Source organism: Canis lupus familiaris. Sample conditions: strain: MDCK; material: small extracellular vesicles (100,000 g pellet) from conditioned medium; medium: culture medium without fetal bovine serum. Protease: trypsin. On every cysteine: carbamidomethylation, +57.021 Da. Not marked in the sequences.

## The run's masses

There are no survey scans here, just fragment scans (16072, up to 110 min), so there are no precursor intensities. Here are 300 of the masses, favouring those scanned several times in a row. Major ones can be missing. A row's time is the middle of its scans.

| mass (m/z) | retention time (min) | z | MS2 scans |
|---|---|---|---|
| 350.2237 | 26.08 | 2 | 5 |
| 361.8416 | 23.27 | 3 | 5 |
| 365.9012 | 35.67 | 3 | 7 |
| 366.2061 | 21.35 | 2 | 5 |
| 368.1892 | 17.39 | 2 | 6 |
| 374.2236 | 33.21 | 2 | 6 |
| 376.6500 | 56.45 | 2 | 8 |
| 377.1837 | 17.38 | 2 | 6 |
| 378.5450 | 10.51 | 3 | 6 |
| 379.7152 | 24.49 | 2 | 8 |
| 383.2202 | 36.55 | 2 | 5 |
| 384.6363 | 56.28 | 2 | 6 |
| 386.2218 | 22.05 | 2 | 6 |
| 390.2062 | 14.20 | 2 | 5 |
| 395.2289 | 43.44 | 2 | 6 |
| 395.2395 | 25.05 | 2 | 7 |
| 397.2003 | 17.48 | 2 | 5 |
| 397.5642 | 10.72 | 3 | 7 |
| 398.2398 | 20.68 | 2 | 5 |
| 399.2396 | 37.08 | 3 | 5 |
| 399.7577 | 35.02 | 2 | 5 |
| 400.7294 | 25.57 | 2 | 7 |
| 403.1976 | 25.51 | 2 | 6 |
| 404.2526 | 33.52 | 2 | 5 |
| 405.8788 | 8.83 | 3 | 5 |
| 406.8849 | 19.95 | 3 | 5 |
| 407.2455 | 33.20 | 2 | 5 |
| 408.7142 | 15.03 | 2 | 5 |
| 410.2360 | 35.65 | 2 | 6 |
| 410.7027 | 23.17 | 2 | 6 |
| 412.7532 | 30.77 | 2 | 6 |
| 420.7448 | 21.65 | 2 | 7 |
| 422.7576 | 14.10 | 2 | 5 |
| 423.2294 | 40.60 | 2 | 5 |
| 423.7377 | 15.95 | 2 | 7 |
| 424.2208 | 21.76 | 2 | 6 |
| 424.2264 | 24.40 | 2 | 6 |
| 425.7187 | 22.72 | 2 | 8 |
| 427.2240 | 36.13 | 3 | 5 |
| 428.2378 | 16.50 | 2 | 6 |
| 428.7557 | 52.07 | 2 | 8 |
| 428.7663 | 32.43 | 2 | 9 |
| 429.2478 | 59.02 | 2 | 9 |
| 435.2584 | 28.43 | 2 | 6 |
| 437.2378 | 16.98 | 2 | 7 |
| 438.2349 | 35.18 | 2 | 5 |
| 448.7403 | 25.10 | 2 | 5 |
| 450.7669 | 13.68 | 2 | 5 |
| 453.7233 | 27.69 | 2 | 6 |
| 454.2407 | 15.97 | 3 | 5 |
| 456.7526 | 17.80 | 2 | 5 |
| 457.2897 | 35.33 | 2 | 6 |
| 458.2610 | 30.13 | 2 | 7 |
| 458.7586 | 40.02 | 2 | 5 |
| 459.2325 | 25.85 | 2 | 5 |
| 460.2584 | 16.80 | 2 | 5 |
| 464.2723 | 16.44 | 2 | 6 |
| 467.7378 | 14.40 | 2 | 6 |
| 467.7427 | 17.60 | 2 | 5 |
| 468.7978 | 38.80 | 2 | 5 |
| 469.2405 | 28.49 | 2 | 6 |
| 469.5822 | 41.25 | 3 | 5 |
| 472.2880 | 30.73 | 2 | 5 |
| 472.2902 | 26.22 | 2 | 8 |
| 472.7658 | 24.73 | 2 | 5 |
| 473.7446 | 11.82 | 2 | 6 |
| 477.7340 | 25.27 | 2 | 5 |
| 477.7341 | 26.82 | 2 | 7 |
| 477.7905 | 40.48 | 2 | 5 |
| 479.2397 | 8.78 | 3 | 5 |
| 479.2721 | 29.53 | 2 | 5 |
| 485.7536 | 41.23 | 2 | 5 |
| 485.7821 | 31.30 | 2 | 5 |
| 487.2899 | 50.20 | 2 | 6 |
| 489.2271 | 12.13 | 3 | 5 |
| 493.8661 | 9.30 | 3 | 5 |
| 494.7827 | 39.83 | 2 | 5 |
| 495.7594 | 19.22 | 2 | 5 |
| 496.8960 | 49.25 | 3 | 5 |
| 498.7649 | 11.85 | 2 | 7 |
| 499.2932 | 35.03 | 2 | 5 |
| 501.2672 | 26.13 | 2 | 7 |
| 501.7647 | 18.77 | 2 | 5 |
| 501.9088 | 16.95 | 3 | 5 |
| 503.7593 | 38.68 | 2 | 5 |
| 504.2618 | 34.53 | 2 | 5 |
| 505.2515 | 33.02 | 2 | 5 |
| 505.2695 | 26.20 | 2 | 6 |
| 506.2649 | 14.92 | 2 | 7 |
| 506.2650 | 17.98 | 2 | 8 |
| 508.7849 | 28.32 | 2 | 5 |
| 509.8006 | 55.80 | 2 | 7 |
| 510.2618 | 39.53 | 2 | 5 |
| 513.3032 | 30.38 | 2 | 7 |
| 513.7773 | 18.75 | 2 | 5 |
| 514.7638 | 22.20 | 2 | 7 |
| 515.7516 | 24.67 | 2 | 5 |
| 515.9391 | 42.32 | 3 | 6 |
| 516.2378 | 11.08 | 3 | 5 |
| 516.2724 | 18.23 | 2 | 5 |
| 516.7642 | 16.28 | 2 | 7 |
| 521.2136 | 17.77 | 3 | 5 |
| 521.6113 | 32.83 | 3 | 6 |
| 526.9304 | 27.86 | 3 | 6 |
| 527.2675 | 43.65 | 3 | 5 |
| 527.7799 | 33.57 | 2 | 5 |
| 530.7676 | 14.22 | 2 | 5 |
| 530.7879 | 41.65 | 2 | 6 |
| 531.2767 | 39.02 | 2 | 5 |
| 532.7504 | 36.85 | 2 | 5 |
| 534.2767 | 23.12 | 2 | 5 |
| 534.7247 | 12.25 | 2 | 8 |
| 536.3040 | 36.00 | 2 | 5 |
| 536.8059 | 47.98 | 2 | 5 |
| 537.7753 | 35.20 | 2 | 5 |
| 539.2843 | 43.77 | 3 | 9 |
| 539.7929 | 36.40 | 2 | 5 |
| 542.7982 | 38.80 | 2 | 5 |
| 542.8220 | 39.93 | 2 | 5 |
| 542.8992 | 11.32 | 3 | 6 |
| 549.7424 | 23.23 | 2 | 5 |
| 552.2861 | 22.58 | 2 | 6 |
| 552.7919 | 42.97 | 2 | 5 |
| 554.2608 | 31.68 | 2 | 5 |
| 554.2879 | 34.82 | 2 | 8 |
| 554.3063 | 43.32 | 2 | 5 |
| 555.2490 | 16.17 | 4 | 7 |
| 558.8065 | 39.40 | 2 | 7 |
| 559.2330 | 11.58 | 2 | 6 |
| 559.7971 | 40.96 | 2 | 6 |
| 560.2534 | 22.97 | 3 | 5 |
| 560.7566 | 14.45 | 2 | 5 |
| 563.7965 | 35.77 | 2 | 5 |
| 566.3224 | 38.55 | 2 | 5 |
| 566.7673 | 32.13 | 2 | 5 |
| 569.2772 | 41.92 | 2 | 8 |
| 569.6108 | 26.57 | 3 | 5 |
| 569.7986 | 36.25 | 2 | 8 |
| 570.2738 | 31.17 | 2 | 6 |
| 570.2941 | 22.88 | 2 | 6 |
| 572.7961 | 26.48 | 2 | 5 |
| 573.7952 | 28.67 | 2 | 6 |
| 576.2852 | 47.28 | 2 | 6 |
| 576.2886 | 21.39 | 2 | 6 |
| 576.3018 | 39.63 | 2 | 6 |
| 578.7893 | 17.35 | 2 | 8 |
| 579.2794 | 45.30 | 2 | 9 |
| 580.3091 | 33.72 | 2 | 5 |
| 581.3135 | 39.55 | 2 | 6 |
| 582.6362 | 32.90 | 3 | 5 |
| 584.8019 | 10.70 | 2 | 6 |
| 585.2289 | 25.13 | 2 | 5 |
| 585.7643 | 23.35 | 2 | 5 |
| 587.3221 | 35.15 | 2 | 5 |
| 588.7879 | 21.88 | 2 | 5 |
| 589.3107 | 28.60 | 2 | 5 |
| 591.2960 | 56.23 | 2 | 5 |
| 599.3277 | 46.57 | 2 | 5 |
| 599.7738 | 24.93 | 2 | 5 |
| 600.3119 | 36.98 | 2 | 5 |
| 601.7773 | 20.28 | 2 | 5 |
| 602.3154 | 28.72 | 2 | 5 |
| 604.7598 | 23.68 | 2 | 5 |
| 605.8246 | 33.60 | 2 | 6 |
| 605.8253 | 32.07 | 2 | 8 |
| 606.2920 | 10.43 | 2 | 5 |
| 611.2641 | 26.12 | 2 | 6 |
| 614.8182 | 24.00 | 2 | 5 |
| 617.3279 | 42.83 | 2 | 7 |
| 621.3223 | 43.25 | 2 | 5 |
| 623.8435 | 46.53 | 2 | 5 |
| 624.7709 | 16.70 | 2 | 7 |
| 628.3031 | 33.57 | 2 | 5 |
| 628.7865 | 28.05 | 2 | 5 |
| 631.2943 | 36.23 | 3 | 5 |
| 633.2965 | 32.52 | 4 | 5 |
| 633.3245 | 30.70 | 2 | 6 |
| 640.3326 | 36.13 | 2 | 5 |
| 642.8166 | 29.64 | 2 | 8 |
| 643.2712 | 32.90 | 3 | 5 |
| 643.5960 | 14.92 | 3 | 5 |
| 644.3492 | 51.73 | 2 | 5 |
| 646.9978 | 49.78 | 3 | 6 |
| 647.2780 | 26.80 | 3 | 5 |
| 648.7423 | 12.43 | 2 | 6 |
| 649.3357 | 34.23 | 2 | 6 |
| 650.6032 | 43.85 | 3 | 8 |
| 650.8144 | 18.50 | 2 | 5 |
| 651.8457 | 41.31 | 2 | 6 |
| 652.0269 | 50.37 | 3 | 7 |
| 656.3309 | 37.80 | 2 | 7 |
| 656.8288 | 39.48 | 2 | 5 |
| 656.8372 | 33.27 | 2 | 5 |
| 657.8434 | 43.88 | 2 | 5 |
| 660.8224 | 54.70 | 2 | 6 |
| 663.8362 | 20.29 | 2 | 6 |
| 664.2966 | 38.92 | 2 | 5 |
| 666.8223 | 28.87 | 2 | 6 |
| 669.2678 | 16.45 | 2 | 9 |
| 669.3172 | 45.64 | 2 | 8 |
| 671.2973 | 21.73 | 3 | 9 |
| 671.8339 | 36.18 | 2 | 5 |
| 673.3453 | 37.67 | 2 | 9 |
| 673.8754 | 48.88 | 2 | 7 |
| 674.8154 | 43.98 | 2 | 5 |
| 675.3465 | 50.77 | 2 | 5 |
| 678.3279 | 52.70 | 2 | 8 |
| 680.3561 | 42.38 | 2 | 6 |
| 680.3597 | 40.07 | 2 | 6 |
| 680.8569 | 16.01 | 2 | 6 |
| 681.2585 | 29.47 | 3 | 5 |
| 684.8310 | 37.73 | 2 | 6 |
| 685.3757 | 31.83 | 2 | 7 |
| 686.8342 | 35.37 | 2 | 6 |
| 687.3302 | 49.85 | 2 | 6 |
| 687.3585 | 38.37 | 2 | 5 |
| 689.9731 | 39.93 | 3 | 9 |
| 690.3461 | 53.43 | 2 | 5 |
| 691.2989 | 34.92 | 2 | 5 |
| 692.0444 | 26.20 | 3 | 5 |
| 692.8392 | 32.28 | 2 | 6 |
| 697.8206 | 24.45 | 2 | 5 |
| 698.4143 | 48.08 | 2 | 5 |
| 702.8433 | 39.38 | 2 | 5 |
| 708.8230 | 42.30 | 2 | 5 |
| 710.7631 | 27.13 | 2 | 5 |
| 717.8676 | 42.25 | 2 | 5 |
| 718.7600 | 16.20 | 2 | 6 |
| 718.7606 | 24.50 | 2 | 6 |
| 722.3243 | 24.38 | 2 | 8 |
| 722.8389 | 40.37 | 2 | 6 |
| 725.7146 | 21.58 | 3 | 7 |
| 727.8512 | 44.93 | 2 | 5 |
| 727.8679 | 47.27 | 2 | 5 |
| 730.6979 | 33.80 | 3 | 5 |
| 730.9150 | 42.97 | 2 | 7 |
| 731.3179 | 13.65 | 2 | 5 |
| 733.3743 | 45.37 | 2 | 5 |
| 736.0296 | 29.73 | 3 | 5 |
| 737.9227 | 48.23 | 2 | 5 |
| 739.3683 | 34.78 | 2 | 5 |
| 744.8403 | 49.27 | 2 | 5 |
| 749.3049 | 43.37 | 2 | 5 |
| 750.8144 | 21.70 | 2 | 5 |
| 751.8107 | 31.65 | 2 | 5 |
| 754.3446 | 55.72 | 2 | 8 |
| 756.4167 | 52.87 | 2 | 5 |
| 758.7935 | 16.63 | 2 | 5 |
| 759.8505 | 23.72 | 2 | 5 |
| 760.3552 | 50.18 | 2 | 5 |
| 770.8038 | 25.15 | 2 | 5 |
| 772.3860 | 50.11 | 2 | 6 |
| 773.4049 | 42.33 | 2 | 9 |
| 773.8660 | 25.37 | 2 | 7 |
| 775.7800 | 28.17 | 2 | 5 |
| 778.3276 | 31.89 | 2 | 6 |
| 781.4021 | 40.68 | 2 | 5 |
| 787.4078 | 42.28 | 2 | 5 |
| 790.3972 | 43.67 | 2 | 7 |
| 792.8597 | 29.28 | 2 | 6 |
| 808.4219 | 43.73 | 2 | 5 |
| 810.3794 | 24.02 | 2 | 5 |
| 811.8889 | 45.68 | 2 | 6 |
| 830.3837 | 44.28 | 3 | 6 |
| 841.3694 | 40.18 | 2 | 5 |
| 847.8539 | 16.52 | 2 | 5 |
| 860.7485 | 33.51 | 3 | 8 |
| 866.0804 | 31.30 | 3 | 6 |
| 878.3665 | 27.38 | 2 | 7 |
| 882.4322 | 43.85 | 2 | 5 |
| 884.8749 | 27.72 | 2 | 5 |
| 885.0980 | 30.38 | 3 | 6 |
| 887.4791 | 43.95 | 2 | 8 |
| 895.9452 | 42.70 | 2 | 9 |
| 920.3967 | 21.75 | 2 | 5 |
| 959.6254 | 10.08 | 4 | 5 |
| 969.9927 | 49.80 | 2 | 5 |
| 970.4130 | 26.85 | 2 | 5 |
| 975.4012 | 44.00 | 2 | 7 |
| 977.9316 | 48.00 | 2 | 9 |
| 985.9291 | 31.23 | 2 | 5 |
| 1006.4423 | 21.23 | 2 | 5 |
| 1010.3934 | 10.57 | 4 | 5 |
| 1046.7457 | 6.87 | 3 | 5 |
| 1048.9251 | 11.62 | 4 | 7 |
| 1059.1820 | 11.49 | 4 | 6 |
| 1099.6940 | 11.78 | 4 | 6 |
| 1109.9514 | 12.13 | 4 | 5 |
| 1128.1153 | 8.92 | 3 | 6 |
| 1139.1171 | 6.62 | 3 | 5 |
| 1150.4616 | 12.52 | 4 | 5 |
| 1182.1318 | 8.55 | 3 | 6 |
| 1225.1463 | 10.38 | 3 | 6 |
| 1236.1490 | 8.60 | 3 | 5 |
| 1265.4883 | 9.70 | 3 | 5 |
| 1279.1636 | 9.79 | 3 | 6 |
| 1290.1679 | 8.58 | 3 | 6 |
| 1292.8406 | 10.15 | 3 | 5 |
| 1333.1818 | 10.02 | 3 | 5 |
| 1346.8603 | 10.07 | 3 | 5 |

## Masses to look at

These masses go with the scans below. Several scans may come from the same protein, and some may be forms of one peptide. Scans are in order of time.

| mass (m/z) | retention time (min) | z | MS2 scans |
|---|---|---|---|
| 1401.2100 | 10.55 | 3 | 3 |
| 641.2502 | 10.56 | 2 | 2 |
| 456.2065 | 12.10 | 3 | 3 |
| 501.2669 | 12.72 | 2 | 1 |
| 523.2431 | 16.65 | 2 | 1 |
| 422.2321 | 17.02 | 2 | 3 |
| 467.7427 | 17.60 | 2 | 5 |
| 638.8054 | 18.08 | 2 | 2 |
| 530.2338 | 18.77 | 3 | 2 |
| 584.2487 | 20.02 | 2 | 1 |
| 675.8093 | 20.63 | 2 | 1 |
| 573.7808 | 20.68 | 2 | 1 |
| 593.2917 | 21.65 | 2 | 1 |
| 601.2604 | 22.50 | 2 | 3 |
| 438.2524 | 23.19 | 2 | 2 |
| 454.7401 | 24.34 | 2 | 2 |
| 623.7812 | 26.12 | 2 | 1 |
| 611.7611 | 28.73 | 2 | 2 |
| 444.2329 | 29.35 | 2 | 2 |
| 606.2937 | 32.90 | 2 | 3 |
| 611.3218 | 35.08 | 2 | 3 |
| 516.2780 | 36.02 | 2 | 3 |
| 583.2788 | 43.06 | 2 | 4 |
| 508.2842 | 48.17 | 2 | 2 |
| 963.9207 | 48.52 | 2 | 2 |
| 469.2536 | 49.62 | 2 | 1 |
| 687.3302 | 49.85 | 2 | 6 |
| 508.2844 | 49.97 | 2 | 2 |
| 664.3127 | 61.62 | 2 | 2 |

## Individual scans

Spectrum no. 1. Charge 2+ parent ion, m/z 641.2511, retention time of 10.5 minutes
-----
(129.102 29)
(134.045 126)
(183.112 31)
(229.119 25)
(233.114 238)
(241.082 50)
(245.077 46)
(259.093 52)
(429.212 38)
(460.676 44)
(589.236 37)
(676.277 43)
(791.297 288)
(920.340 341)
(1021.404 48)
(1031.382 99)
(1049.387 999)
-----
Peptide call: KGAGDCSDEEVD
Confidence: 0.99
Annotated peaks:
y1 +D	134.045
y2 +V	233.114
b5	429.212
b6 +C	589.236
b7 +S	676.277
b8 +D	791.297
b9 +E	920.340
b9^2+	460.676
b10 +E	1049.387
b10-18	1031.382
internal EV	229.119
internal EE-18	241.082
internal DE	245.077
internal EE	259.093

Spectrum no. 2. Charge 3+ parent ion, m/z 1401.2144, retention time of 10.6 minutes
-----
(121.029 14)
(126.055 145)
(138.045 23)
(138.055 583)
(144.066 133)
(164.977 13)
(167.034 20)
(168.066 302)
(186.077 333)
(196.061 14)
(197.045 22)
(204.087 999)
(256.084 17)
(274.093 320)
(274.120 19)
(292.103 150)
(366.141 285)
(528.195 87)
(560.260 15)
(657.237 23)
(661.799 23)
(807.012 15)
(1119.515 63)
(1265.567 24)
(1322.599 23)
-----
Peptide call: unknown

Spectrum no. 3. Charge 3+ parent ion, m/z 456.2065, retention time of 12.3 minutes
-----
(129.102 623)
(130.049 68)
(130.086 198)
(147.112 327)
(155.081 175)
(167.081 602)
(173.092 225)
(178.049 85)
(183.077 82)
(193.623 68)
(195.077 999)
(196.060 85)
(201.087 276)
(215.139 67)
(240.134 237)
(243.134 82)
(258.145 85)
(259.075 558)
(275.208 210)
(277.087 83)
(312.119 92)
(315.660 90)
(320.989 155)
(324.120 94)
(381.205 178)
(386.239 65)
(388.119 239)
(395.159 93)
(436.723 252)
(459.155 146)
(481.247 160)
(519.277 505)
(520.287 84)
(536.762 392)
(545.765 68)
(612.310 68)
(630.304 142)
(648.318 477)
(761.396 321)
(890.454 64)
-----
Peptide call: EM(+15.99)EAELEDEKK
Confidence: 0.99
Annotated peaks:
y1 +K	147.112
y2 +K	275.208
y4 +DE	519.277
y5 +E	648.318
y6 +L	761.396
y6^2+	381.205
y7 +E	890.454
y8^2+ +A	481.247
y9^2+ +E	545.765
b2 +EM(+15.99)	277.087
y1-18	129.102
y1-17	130.086
y3-18	386.239
y3-18^2+	193.623
y5-18	630.304
y5-18^2+	315.660
y7-18^2+	436.723
y9-18^2+	536.762
b2-18	259.075
b3-18	388.119
b4-18	459.155
internal EA-28	173.092
internal EA-18	183.077
internal EA	201.087
internal EL-28	215.139
internal EK-18	240.134
internal EL	243.134
internal EK	258.145

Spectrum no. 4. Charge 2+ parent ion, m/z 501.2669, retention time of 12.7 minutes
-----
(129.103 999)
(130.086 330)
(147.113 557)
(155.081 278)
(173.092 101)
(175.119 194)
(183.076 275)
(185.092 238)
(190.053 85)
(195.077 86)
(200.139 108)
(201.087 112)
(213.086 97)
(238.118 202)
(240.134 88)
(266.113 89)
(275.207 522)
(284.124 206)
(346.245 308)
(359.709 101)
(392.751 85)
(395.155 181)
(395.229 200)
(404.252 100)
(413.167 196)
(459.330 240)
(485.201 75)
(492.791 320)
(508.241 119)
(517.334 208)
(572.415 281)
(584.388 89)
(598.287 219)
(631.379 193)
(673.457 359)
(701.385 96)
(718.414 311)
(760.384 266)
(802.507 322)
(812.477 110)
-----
Peptide call: (-17.03)-QTASNLEKK
Confidence: 0.99
Annotated peaks:
y1 +K	147.113
y2 +K	275.207
y3 +E	404.252
y4 +L	517.334
y5 +N	631.379
y6 +S	718.414
y6^2+	359.709
y7^2+ +A	395.229
b2 +(-17.03)-QT	213.086
b3 +A	284.124
b5 +SN	485.201
b6 +L	598.287
y1-18	129.103
y1-17	130.086
y6-17	701.385
b2-18	195.077
b3-18	266.113
a2	185.092
internal TA-18	155.081
internal TA	173.092
Probably mixed in: EAETLIAKK [z=2] - b2 201.087, y3 346.245, y4 459.330, y5 572.415, y7 802.507

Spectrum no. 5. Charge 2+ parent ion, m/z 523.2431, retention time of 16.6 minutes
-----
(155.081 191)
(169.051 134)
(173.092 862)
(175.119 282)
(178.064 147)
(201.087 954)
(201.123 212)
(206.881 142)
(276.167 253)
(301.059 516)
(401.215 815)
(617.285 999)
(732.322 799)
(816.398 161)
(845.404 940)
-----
Peptide call: AELDSEPER
Confidence: 0.99
Annotated peaks:
y1 +R	175.119
y3 +PE	401.215
y5 +SE	617.285
y6 +D	732.322
y7 +L	845.404
b2 +AE	201.087
a2	173.092

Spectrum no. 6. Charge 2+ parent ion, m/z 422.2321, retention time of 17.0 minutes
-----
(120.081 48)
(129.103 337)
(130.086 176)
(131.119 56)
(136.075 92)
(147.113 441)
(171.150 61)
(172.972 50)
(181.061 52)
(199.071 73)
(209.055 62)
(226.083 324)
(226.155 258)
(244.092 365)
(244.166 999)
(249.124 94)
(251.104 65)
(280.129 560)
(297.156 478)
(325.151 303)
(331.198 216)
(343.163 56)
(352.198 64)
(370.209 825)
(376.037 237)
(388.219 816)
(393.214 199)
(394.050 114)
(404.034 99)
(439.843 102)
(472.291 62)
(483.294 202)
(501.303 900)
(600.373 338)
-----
Peptide call: ENVLGSPK
Confidence: 0.99
Annotated peaks:
y1 +K	147.113
y2 +P	244.166
y3 +S	331.198
y4 +G	388.219
y5 +L	501.303
y6 +V	600.373
b2 +EN	244.092
b3 +V	343.163
y1-18	129.103
y1-17	130.086
y2-18	226.155
y4-18	370.209
y5-18	483.294
b2-18	226.083
b3-18	325.151

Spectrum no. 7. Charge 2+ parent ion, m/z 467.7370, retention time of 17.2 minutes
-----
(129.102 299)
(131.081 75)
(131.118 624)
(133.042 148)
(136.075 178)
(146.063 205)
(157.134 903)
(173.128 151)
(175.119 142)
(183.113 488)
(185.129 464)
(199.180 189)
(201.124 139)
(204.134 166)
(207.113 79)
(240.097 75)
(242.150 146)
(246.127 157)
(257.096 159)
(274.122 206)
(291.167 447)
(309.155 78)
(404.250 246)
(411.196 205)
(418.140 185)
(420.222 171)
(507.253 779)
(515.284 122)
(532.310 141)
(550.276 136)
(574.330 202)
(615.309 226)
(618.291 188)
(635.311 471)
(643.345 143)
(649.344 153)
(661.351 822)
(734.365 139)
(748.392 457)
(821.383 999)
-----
Peptide call: LCEQLSGK
Confidence: 0.99
Annotated peaks:
y2 +GK	204.134
y3 +S	291.167
y4 +L	404.250
y5 +Q	532.310
y6 +E	661.351
y7 +C	821.383
y7^2+	411.196
b2 +LC	274.122
y1-18	129.102
y5-17	515.284
y6-18	643.345
a2	246.127
internal CEQ	418.140
C(cam) immonium	133.042
Probably mixed in: ALLQSSASR [z=2] - y1 175.119, b2 185.129, y4 420.222, y5 507.253, y6 635.311, y7 748.392

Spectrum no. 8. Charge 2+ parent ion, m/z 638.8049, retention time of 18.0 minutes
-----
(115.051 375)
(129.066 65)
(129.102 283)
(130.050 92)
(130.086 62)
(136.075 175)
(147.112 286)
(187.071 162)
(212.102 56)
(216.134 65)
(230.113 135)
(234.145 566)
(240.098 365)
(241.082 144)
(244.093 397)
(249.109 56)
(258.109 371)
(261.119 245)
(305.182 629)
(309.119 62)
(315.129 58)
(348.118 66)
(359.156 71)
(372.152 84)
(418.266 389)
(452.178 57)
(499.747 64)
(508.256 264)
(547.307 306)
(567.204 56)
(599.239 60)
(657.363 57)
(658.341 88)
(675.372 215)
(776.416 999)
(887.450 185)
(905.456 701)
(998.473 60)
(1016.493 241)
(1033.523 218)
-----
Peptide call: GGEQETQELASK
Confidence: 0.99
Annotated peaks:
y1 +K	147.112
y2 +S	234.145
y3 +A	305.182
y4 +L	418.266
y5 +E	547.307
y6 +Q	675.372
y7 +T	776.416
y8 +E	905.456
y9 +Q	1033.523
b2 +GG	115.051
b3 +E	244.093
b4 +Q	372.152
y1-18	129.102
y1-17	130.086
y2-18	216.134
y6-18	657.363
y6-17	658.341
y8-18	887.450
y9-17	1016.493
y9-18^2+	508.256
internal GE	187.071
internal TQ-18	212.102
internal TQ	230.113
internal EQ-18	240.098
internal EQ	258.109
internal GEQ	315.129
internal QET	359.156

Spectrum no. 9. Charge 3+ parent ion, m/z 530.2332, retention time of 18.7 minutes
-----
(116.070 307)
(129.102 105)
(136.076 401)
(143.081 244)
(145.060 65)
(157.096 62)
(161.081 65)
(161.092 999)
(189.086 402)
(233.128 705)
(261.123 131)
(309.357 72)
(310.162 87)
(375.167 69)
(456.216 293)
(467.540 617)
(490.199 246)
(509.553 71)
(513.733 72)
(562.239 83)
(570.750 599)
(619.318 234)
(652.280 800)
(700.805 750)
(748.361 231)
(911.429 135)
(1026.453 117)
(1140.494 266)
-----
Peptide call: TSPYNDYEGRKDGS
Confidence: 0.99
Annotated peaks:
y6	619.318
y6^2+	310.162
y7 +E	748.361
y8 +Y	911.429
y8^2+	456.216
y9 +D	1026.453
y9^2+	513.733
y10 +N	1140.494
y10^2+	570.750
y11^2+ +Y	652.280
y12^2+ +P	700.805
y12^3+	467.540
b2 +TS	189.086
y2-18	145.060
y10-17^2+	562.239
a2	161.092
internal PY-28	233.128
internal PY	261.123
internal PYN	375.167
Y immonium	136.076

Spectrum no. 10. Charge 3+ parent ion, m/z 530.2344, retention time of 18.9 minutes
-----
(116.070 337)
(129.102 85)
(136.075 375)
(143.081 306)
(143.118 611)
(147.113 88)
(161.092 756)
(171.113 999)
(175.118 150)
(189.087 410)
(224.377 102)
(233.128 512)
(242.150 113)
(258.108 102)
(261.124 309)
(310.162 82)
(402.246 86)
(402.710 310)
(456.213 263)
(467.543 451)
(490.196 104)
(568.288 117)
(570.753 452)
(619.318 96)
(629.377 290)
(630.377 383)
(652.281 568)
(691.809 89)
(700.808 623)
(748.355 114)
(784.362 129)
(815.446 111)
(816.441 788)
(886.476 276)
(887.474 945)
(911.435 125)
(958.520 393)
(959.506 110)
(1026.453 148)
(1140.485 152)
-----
The same precursor as scan 9 and at about the same time. Shared peaks include scan 9's y8, y8^2+, y9, y10, y10^2+, y11^2+, y12^2+ and y12^3+.
Peptide call: TSPYNDYEGRKDGS
Confidence: 0.99
Annotated peaks:
y6	619.318
y6^2+	310.162
y7 +E	748.355
y8 +Y	911.435
y8^2+	456.213
y9 +D	1026.453
y10 +N	1140.485
y10^2+	570.753
y11^2+ +Y	652.281
y12^2+ +P	700.808
y12^3+	467.543
b2 +TS	189.087
y12-18^2+	691.809
a2	161.092
internal PYND	490.196
Y immonium	136.075
Probably mixed in: VAAGEVQVQR [z=2] - b2 171.113, y1 175.118, b3 242.150, y3 402.246, y5 629.377, y8 886.476

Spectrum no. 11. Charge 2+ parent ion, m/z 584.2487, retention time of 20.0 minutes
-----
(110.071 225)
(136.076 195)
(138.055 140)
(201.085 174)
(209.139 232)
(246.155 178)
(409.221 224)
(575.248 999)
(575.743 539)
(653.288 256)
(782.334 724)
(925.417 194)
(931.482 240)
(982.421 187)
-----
Peptide call: QGAEEEDSFR
Confidence: 0.90
Annotated peaks:
y3 +SFR	409.221
y5 +ED	653.288
y6 +E	782.334
y8 +AE	982.421
precursor-18^2+	575.248
precursor-17^2+	575.743
internal AE	201.085

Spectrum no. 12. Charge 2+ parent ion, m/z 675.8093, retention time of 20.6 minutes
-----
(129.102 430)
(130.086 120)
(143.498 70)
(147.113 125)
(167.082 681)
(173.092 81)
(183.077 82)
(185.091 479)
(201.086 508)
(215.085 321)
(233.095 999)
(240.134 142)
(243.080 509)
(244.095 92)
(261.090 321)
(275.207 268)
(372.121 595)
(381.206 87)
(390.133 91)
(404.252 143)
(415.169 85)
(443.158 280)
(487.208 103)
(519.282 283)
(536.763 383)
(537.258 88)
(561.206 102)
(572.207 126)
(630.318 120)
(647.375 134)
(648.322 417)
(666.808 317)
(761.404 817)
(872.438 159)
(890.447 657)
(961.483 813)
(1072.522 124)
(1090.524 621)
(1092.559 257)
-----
Compared with scan 3, this peptide measures about 15.99 Da lighter. Recurring here: that scan's y1, y2, y4, y5, y6, y6^2+ and y7. Shifted by that mass: that scan's b2 to 261.090.
Peptide call: EMEAELEDEKK
Confidence: 0.99
Annotated peaks:
y1 +K	147.113
y2 +K	275.207
y3 +E	404.252
y4 +D	519.282
y5 +E	648.322
y6 +L	761.404
y6^2+	381.206
y7 +E	890.447
y8 +A	961.483
y9 +E	1090.524
b2 +EM	261.090
b3 +E	390.133
y1-18	129.102
y1-17	130.086
y7-18	872.438
y9-18	1072.522
y9-18^2+	536.763
y9-17^2+	537.258
b2-18	243.080
b3-18	372.121
b4-18	443.158
b5-18	572.207
a2	233.095
precursor-18^2+	666.808
internal EA-28	173.092
internal EA-18	183.077
internal EA	201.086

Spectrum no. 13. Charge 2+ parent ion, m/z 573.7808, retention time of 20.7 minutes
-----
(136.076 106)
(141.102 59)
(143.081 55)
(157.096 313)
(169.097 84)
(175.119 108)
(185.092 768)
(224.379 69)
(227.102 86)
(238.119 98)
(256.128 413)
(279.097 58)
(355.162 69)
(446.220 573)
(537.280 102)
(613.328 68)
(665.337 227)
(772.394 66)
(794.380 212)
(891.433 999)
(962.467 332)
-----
Peptide call: SPAPEQFQSR
Confidence: 0.99
Annotated peaks:
y1 +R	175.119
y4 +FQS	537.280
y5 +Q	665.337
y6 +E	794.380
y7 +P	891.433
y7^2+	446.220
y8 +A	962.467
b2 +SP	185.092
b3 +A	256.128
b3-18	238.119
a2	157.096
internal PA-28	141.102
internal PA	169.097
internal PE	227.102
internal PEQ	355.162

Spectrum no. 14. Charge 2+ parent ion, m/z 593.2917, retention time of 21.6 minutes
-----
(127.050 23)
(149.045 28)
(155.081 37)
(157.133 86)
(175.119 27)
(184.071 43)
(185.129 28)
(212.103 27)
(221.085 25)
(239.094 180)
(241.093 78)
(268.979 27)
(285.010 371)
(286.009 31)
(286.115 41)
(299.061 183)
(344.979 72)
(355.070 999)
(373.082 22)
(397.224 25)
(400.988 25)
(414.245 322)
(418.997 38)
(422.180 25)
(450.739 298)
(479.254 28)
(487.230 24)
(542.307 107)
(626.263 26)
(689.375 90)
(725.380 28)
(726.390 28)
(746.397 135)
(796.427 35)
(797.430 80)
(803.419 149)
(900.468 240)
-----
Peptide call: GGGGGPGGFQPAAR
Confidence: 0.99
Annotated peaks:
y1 +R	175.119
y4 +PAA	414.245
y5 +Q	542.307
y6 +F	689.375
y7 +G	746.397
y8 +G	803.419
y9 +P	900.468
y9^2+	450.739
y10^2+ +G	479.254
b5	286.115
y4-17	397.224
b7-18	422.180
internal GGP	212.103
internal PGGFQ	487.230

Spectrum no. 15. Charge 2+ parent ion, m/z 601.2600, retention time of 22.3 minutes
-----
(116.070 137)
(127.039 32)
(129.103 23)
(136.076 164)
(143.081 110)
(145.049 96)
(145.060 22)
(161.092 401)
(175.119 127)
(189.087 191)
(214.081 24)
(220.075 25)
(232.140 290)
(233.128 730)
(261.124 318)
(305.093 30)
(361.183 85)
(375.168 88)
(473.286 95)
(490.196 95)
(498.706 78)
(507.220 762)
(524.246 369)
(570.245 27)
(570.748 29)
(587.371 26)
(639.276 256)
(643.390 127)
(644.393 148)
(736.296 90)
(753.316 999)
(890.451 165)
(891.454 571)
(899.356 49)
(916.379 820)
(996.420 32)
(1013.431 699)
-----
Compared with scan 9, the neutral mass is about 387.17 Da lighter. Recurring here: that scan's b2. Moved by the same mass: that scan's y6 to 232.140 (y2 here), y7 to 361.183 (y3 here), y8 to 524.246 (y4 here), y9 to 639.276 (y5 here), y10 to 753.316 (y6 here).
Peptide call: TSPYNDYEGR
Confidence: 0.99
Annotated peaks:
y1 +R	175.119
y2 +G	232.140
y3 +E	361.183
y4 +Y	524.246
y5 +D	639.276
y6 +N	753.316
y7 +Y	916.379
y8 +P	1013.431
y8^2+	507.220
b2 +TS	189.087
y6-17	736.296
y7-17	899.356
y8-17^2+	498.706
a2	161.092
internal PY-28	233.128
internal PY	261.124
internal PYN	375.168
internal PYND	490.196
Y immonium	136.076

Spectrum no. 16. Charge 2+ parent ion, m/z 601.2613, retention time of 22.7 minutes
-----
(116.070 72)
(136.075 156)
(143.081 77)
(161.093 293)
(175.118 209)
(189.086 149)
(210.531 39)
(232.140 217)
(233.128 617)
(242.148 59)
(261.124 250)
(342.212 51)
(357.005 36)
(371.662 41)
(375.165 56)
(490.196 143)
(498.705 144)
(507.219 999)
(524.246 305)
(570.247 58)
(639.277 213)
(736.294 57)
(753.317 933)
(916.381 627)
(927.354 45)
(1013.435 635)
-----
The same precursor as scan 15 and at about the same time. The peaks in common include scan 15's y1, y2, y4, y5, y6, y7, y8 and y8^2+.
Peptide call: TSPYNDYEGR
Confidence: 0.99
Annotated peaks:
y1 +R	175.118
y2 +G	232.140
y4 +YE	524.246
y5 +D	639.277
y6 +N	753.317
y7 +Y	916.381
y8 +P	1013.435
y8^2+	507.219
b2 +TS	189.086
y6-17	736.294
y8-17^2+	498.705
a2	161.093
internal PY-28	233.128
internal PY	261.124
internal PYN	375.165
internal PYND	490.196
Y immonium	136.075

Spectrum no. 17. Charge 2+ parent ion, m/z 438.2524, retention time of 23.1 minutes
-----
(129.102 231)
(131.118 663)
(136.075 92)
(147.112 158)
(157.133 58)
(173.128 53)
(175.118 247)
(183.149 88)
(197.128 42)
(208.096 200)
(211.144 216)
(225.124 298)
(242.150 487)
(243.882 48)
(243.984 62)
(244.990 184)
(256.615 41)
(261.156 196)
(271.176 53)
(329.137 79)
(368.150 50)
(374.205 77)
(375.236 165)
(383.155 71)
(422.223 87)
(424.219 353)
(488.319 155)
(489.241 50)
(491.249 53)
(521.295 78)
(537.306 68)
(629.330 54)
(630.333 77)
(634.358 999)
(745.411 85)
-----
Peptide call: LQPLYNK
Confidence: 0.99
Annotated peaks:
y1 +K	147.112
y2 +N	261.156
y3 +Y	424.219
y4 +L	537.306
y5 +P	634.358
b2 +LQ	242.150
y1-18	129.102
b2-17	225.124
internal PL-28	183.149
internal PL	211.144
internal PLY	374.205
Y immonium	136.075

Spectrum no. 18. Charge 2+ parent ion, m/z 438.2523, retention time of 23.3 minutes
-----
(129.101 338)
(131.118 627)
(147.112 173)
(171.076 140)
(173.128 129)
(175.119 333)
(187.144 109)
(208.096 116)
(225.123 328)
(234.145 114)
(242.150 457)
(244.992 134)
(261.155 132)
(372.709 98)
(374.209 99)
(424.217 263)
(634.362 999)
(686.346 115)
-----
The same precursor as scan 17 and at about the same time. The peaks in common include scan 17's b2, y1, y2, y3 and y5.
Peptide call: LQPLYNK
Confidence: 0.98
Annotated peaks:
y1 +K	147.112
y2 +N	261.155
y3 +Y	424.217
y5 +PL	634.362
b2 +LQ	242.150
y1-18	129.101
b2-17	225.123
internal PLY	374.209

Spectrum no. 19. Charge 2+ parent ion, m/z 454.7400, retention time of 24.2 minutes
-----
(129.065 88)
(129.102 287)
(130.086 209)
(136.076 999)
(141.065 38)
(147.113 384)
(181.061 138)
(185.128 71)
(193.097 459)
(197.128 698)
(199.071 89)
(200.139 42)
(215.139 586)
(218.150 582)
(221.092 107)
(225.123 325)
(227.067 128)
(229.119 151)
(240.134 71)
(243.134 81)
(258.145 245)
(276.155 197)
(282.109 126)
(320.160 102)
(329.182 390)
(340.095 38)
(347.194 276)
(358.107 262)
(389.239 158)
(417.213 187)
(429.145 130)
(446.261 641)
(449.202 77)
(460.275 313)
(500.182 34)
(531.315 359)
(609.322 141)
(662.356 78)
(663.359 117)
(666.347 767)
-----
Peptide call: ELGYVEAK
Confidence: 0.99
Annotated peaks:
y1 +K	147.113
y2 +A	218.150
y3 +E	347.194
y4 +V	446.261
y5 +Y	609.322
y6 +G	666.347
b2 +EL	243.134
y1-18	129.102
y1-17	130.086
y2-18	200.139
y3-18	329.182
b2-18	225.123
a2	215.139
internal GY-28	193.097
internal GY	221.092
internal VE	229.119
internal GYV	320.160
internal GYVE	449.202
Y immonium	136.076
Probably mixed in: EDMAALEK [z=2] - y2 276.155, y3 389.239, y4 460.275, y5 531.315, y6 662.356

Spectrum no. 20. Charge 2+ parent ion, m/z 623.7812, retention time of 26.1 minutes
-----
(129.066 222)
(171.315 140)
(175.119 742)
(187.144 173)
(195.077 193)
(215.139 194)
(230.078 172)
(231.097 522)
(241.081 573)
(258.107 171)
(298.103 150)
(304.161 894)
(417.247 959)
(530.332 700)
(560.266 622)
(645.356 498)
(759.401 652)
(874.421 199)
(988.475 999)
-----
Peptide call: EEGGDNDLIER
Confidence: 0.99
Annotated peaks:
y1 +R	175.119
y2 +E	304.161
y3 +I	417.247
y4 +L	530.332
y5 +D	645.356
y6 +N	759.401
y7 +D	874.421
y9 +GG	988.475
b2-18	241.081
b3-18	298.103
a2	231.097
internal DN	230.078

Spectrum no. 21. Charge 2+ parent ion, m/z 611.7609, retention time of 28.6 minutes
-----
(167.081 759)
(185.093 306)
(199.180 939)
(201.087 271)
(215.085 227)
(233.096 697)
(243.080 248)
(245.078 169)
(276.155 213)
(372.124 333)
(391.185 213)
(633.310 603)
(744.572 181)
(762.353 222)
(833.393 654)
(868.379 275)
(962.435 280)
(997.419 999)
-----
Relative to scan 12, the neutral mass is about 128.10 Da lighter. Moved by the same mass: scan 12's y3 to 276.155 (y2 here), y4 to 391.185 (y3 here), y6 to 633.310 (y5 here), y7 to 762.353 (y6 here), y8 to 833.393 (y7 here).
Peptide call: EMEAELEDEK
Confidence: 0.99
Annotated peaks:
y2 +EK	276.155
y3 +D	391.185
y5 +LE	633.310
y6 +E	762.353
y7 +A	833.393
y8 +E	962.435
b2-18	243.080
b3-18	372.124
a2	233.096
internal EA	201.087
internal ED	245.078

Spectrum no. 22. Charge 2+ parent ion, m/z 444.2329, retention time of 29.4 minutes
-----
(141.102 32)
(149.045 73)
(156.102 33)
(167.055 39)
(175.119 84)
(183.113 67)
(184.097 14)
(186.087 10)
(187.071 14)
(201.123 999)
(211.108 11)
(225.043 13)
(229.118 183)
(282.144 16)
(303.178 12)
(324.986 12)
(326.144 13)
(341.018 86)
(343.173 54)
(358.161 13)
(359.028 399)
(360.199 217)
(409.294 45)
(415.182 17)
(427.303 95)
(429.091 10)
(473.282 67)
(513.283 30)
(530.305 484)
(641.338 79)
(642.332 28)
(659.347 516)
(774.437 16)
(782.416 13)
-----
Peptide call: DLEGLGQR
Confidence: 0.99
Annotated peaks:
y1 +R	175.119
y2 +Q	303.178
y3 +G	360.199
y4 +L	473.282
y5 +G	530.305
y6 +E	659.347
b2 +DL	229.118
b3 +E	358.161
b4 +G	415.182
y3-17	343.173
y5-17	513.283
y6-18	641.338
b2-18	211.108
a2	201.123
internal GQ	186.087
internal EG	187.071

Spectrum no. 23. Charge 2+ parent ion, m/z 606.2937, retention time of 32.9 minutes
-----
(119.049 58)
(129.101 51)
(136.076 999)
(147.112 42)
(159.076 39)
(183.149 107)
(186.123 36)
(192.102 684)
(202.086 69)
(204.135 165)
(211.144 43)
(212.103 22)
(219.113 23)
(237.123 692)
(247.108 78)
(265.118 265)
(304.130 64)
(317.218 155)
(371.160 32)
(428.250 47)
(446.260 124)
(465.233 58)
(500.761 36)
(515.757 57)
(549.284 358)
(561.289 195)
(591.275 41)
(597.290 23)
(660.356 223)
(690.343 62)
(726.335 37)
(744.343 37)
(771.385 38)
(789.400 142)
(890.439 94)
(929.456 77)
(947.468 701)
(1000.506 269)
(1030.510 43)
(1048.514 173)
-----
Peptide call: YTGTEVDELGK
Confidence: 0.99
Annotated peaks:
y1 +K	147.112
y2 +G	204.135
y3 +L	317.218
y4 +E	446.260
y5 +D	561.289
y6 +V	660.356
y7 +E	789.400
y8 +T	890.439
y9 +G	947.468
y10 +T	1048.514
b2 +YT	265.118
y1-18	129.101
y2-18	186.123
y4-18	428.250
y7-18	771.385
y9-18	929.456
y9-18^2+	465.233
y10-18	1030.510
y10-18^2+	515.757
b2-18	247.108
b3-18	304.130
a2	237.123
precursor-18^2+	597.290
internal TG	159.076
Y immonium	136.076

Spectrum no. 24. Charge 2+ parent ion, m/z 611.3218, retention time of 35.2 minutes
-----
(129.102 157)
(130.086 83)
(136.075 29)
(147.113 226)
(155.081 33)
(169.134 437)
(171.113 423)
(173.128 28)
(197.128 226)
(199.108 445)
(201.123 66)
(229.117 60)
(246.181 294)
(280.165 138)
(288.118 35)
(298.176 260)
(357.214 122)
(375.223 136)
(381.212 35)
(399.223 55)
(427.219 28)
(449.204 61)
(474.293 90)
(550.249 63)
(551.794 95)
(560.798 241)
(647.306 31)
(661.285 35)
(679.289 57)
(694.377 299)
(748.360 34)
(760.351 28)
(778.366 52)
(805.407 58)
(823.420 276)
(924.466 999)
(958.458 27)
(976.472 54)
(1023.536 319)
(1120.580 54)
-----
Peptide call: TPVTEGYVEVK
Confidence: 0.99
Annotated peaks:
y1 +K	147.113
y2 +V	246.181
y3 +E	375.223
y4 +V	474.293
y6 +GY	694.377
y7 +E	823.420
y8 +T	924.466
y9 +V	1023.536
y10 +P	1120.580
y10^2+	560.798
b2 +TP	199.108
b3 +V	298.176
b4 +T	399.223
y1-18	129.102
y1-17	130.086
y3-18	357.214
y7-18	805.407
y10-18^2+	551.794
b3-18	280.165
b4-18	381.212
b9-18	958.458
a2	171.113
internal PV-28	169.134
internal VT-28	173.128
internal PV	197.128
internal VT	201.123
internal VE	229.117
internal TEG	288.118
internal PVTE	427.219
internal EGYV	449.204
internal PVTEGY	647.306
Y immonium	136.075

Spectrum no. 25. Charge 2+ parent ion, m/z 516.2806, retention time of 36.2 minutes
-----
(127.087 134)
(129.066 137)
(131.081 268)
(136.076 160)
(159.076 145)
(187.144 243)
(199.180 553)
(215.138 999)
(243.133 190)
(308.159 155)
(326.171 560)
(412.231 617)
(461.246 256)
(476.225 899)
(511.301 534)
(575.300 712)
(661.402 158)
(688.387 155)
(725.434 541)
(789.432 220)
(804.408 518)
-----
Peptide call: ELTLVGPM(+15.99)R
Confidence: 0.50
Runners-up: EITLVGPM(+15.99)R 0.50
The sequence fits with Ile and with Leu.
Annotated peaks under the best match:
y4	476.225
y5 +V	575.300
y6 +L	688.387
y7 +T	789.432
b2 +EL	243.133
y4-64	412.231
y5-64	511.301
y7-64	725.434
b3-18	326.171
a2	215.138

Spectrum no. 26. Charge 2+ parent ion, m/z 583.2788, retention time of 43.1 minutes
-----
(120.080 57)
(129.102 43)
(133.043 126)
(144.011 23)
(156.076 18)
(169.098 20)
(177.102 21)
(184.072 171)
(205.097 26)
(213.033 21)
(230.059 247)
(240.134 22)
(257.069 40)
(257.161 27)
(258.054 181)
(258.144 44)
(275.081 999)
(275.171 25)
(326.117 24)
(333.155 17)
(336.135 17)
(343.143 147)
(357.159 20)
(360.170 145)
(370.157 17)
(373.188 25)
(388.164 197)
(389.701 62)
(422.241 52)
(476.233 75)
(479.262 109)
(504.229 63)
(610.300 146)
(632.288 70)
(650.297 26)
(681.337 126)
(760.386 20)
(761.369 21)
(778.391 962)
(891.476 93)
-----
Peptide call: CNIPAMGFQK
Confidence: 0.99
Annotated peaks:
y2 +QK	275.171
y3 +F	422.241
y4 +G	479.262
y5 +M	610.300
y6 +A	681.337
y7 +P	778.391
y7^2+	389.701
y8 +I	891.476
b2 +CN	275.081
b3 +I	388.164
y1-18	129.102
y2-18	257.161
y2-17	258.144
y7-17	761.369
b2-18	257.069
b2-17	258.054
b3-18	370.157
a1	133.043
a3	360.170
internal PA	169.098
internal GF-28	177.102
internal GF	205.097
internal GFQ	333.155
internal MGF	336.135
internal PAMG	357.159
internal PAMGF	504.229
internal PAMGFQ	632.288
F immonium	120.080

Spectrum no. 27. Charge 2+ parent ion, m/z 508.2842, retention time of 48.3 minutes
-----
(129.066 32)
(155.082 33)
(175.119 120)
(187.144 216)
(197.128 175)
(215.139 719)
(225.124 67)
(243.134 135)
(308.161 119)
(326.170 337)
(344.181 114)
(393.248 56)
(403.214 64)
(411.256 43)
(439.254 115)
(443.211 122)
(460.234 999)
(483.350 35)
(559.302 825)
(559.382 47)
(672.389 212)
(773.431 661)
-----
Peptide call: ELTLVGPMR
Confidence: 0.50
Runners-up: EITLVGPMR 0.50
The sequence fits with Ile and with Leu.
Annotated peaks under the best match:
y1 +R	175.119
y3 +PM	403.214
y4 +G	460.234
y5 +V	559.302
y6 +L	672.389
y7 +T	773.431
b2 +EL	243.134
b3 +T	344.181
y4-17	443.211
b2-18	225.124
b3-18	326.170
b4-18	439.254
a2	215.139
internal GP	155.082

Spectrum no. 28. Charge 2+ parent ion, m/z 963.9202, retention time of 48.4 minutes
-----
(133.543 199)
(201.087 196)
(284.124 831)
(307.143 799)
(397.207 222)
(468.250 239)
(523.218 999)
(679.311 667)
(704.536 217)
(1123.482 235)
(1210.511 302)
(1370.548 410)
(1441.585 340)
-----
Peptide call: EATLAACSSNGWGVTDCK
Confidence: 0.90
Annotated peaks:
y2 +CK	307.143
y4 +TD	523.218
y6 +GV	679.311
y10	1123.482
y11 +S	1210.511
y12 +C	1370.548
y13 +A	1441.585
b2 +EA	201.087
b3-18	284.124
b4-18	397.207
b5-18	468.250

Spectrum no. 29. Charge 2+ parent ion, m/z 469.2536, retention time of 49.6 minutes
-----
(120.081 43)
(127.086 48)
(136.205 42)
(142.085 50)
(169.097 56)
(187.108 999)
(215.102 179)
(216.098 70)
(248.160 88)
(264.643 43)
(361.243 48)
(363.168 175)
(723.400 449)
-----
Peptide call: DVTNFLTK
Confidence: 0.90
Annotated peaks:
y2 +TK	248.160
y3 +L	361.243
y6 +TNF	723.400
b2 +DV	215.102
a2	187.108
internal TN	216.098
internal TNF	363.168
F immonium	120.081

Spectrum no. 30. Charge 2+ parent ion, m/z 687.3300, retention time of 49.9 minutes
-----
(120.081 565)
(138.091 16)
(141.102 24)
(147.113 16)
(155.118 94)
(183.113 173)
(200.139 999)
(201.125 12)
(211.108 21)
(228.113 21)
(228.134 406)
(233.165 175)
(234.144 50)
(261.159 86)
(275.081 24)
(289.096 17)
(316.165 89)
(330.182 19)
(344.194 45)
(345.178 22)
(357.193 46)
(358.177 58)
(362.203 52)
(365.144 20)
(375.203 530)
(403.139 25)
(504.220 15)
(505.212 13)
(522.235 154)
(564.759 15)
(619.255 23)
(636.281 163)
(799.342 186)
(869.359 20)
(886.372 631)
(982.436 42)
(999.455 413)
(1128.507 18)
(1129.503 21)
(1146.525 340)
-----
Peptide call: NLFLSYNCQSK
Confidence: 0.99
Annotated peaks:
y1 +K	147.113
y2 +S	234.144
y3 +Q	362.203
y4 +C	522.235
y5 +N	636.281
y6 +Y	799.342
y7 +S	886.372
y8 +L	999.455
y9 +F	1146.525
b2 +NL	228.134
b3 +F	375.203
y3-18	344.194
y3-17	345.178
y4-18	504.220
y4-17	505.212
y5-17	619.255
y8-17	982.436
y9-18	1128.507
y9-17	1129.503
y9-18^2+	564.759
b2-17	211.108
b3-18	357.193
b3-17	358.177
a2	200.139
internal LS-18	183.113
internal LS	201.125
internal LF-28	233.165
internal LF	261.159
internal NC	275.081
internal CQ	289.096
internal SYN	365.144
internal NCQ	403.139
F immonium	120.081

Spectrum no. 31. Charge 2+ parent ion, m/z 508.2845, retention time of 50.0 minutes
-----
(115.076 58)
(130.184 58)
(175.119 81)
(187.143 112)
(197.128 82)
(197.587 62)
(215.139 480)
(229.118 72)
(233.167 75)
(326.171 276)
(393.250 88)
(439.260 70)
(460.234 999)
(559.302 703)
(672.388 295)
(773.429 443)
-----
Peptide call: ELTLVGPMR
Confidence: 0.50
Runners-up: EITLVGPMR 0.50
The sequence fits with Ile and with Leu.
Annotated peaks under the best match:
y1 +R	175.119
y4 +GPM	460.234
y5 +V	559.302
y6 +L	672.388
y7 +T	773.429
b3-18	326.171
b4-18	439.260
a2	215.139

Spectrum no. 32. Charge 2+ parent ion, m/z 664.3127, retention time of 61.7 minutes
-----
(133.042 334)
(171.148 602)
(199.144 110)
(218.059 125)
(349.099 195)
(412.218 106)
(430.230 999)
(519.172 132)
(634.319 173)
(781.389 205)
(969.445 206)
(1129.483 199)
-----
Peptide call: VVCGMFGFPGEK
Confidence: 0.90
Annotated peaks:
y4	430.230
y6 +GF	634.319
y7 +F	781.389
y9 +GM	969.445
y10 +C	1129.483
b2 +VV	199.144
y4-18	412.218
a2	171.148
internal CG	218.059
internal CGM	349.099
C(cam) immonium	133.042

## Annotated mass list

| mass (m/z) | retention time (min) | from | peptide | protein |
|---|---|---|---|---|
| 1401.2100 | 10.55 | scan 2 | unknown | - |
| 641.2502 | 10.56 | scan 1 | KGAGDCSDEEVD | MYH9 |
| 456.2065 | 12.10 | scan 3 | EM(+15.99)EAELEDEKK | MYH9 |
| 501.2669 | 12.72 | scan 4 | (-17.03)-QTASNLEKK | a variant or close relative of MYH9 |
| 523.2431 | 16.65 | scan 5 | AELDSEPER | SH3 domain-binding protein 4 (A0A8C0SU81) |
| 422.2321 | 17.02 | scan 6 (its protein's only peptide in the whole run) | ENVLGSPK | SLC35A1 (rests on one peptide) |
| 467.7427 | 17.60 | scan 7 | LCEQLSGK | PEBP1 |
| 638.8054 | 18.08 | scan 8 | GGEQETQELASK | PURB |
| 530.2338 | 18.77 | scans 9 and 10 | TSPYNDYEGRKDGS | GPRC5A |
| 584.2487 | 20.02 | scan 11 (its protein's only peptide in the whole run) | QGAEEEDSFR | Poly [ADP-ribose] polymerase (A0A8C0TJJ2) (rests on one peptide) |
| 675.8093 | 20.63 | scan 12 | EMEAELEDEKK | MYH9 |
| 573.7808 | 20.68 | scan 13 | SPAPEQFQSR | SH3 domain-binding protein 4 (A0A8C0SU81) |
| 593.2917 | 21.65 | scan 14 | GGGGGPGGFQPAAR | PURB |
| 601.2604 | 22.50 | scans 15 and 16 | TSPYNDYEGR | GPRC5A |
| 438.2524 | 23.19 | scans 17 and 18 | LQPLYNK | M6PR |
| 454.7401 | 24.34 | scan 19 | ELGYVEAK | LOXL2 |
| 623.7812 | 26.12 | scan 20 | EEGGDNDLIER | ADSL |
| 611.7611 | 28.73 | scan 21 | EMEAELEDEK | MYH9 |
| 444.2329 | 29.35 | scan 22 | DLEGLGQR | MYH9 |
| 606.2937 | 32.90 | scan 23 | YTGTEVDELGK | PEBP1 |
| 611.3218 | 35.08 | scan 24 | TPVTEGYVEVK | LOXL2 |
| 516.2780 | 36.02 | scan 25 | ELTLVGPM(+15.99)R (I or L uncertain) | Retinoic acid early-inducible protein 1 domain-containing protein (A0A8P0N3M4) |
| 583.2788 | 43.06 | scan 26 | CNIPAMGFQK | LOXL2 |
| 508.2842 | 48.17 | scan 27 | ELTLVGPMR (I or L uncertain) | Retinoic acid early-inducible protein 1 domain-containing protein (A0A8P0N3M4) |
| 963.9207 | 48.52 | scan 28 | EATLAACSSNGWGVTDCK | LOXL2 |
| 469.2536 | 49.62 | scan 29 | DVTNFLTK | Retinoic acid early-inducible protein 1 domain-containing protein (A0A8P0N3M4) |
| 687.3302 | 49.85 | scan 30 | NLFLSYNCQSK | Retinoic acid early-inducible protein 1 domain-containing protein (A0A8P0N3M4) |
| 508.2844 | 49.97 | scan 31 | ELTLVGPMR (I or L uncertain) | Retinoic acid early-inducible protein 1 domain-containing protein (A0A8P0N3M4) |
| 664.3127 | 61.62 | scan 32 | VVCGMFGFPGEK | LOXL2 |

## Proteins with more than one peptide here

- Scans 1, 3, 4, 12, 21 and 22: 5 peptides of Myosin-9 (MYH9, Q258K2) or of its close relatives.
- Scans 5 and 13: 2 peptides of SH3 domain-binding protein 4 (A0A8C0SU81). These scans cover residues 270-279 and 788-796 of its 962 residues.
- Scans 7 and 23: 2 peptides of Phosphatidylethanolamine-binding protein 1 (PEBP1, Q3YIX4). These scans cover residues 29-39 and 180-187 of its 187 residues.
- Scans 8 and 14: 2 peptides of Purine rich element binding protein B (PURB, A0A8C0MNS4). These scans cover residues 11-36 of its 305 residues.
- Scans 9, 10, 15 and 16: 2 peptides of G protein-coupled receptor class C group 5 member A (GPRC5A, A0A8C0RLU4). These scans cover residues 344-357 of its 357 residues.
- Scans 19, 24, 26, 28 and 32: 5 peptides of Lysyl oxidase homolog (LOXL2, A0A8I3NSB7). These scans cover residues 99-106, 132-149, 199-209, 229-240 and 424-433 of its 786 residues.
- Scans 25, 27, 29, 30 and 31: 3 peptides of Retinoic acid early-inducible protein 1 domain-containing protein (LOC119875938, A0A8P0N3M4). These scans cover residues 145-164 and 263-270 of its 335 residues.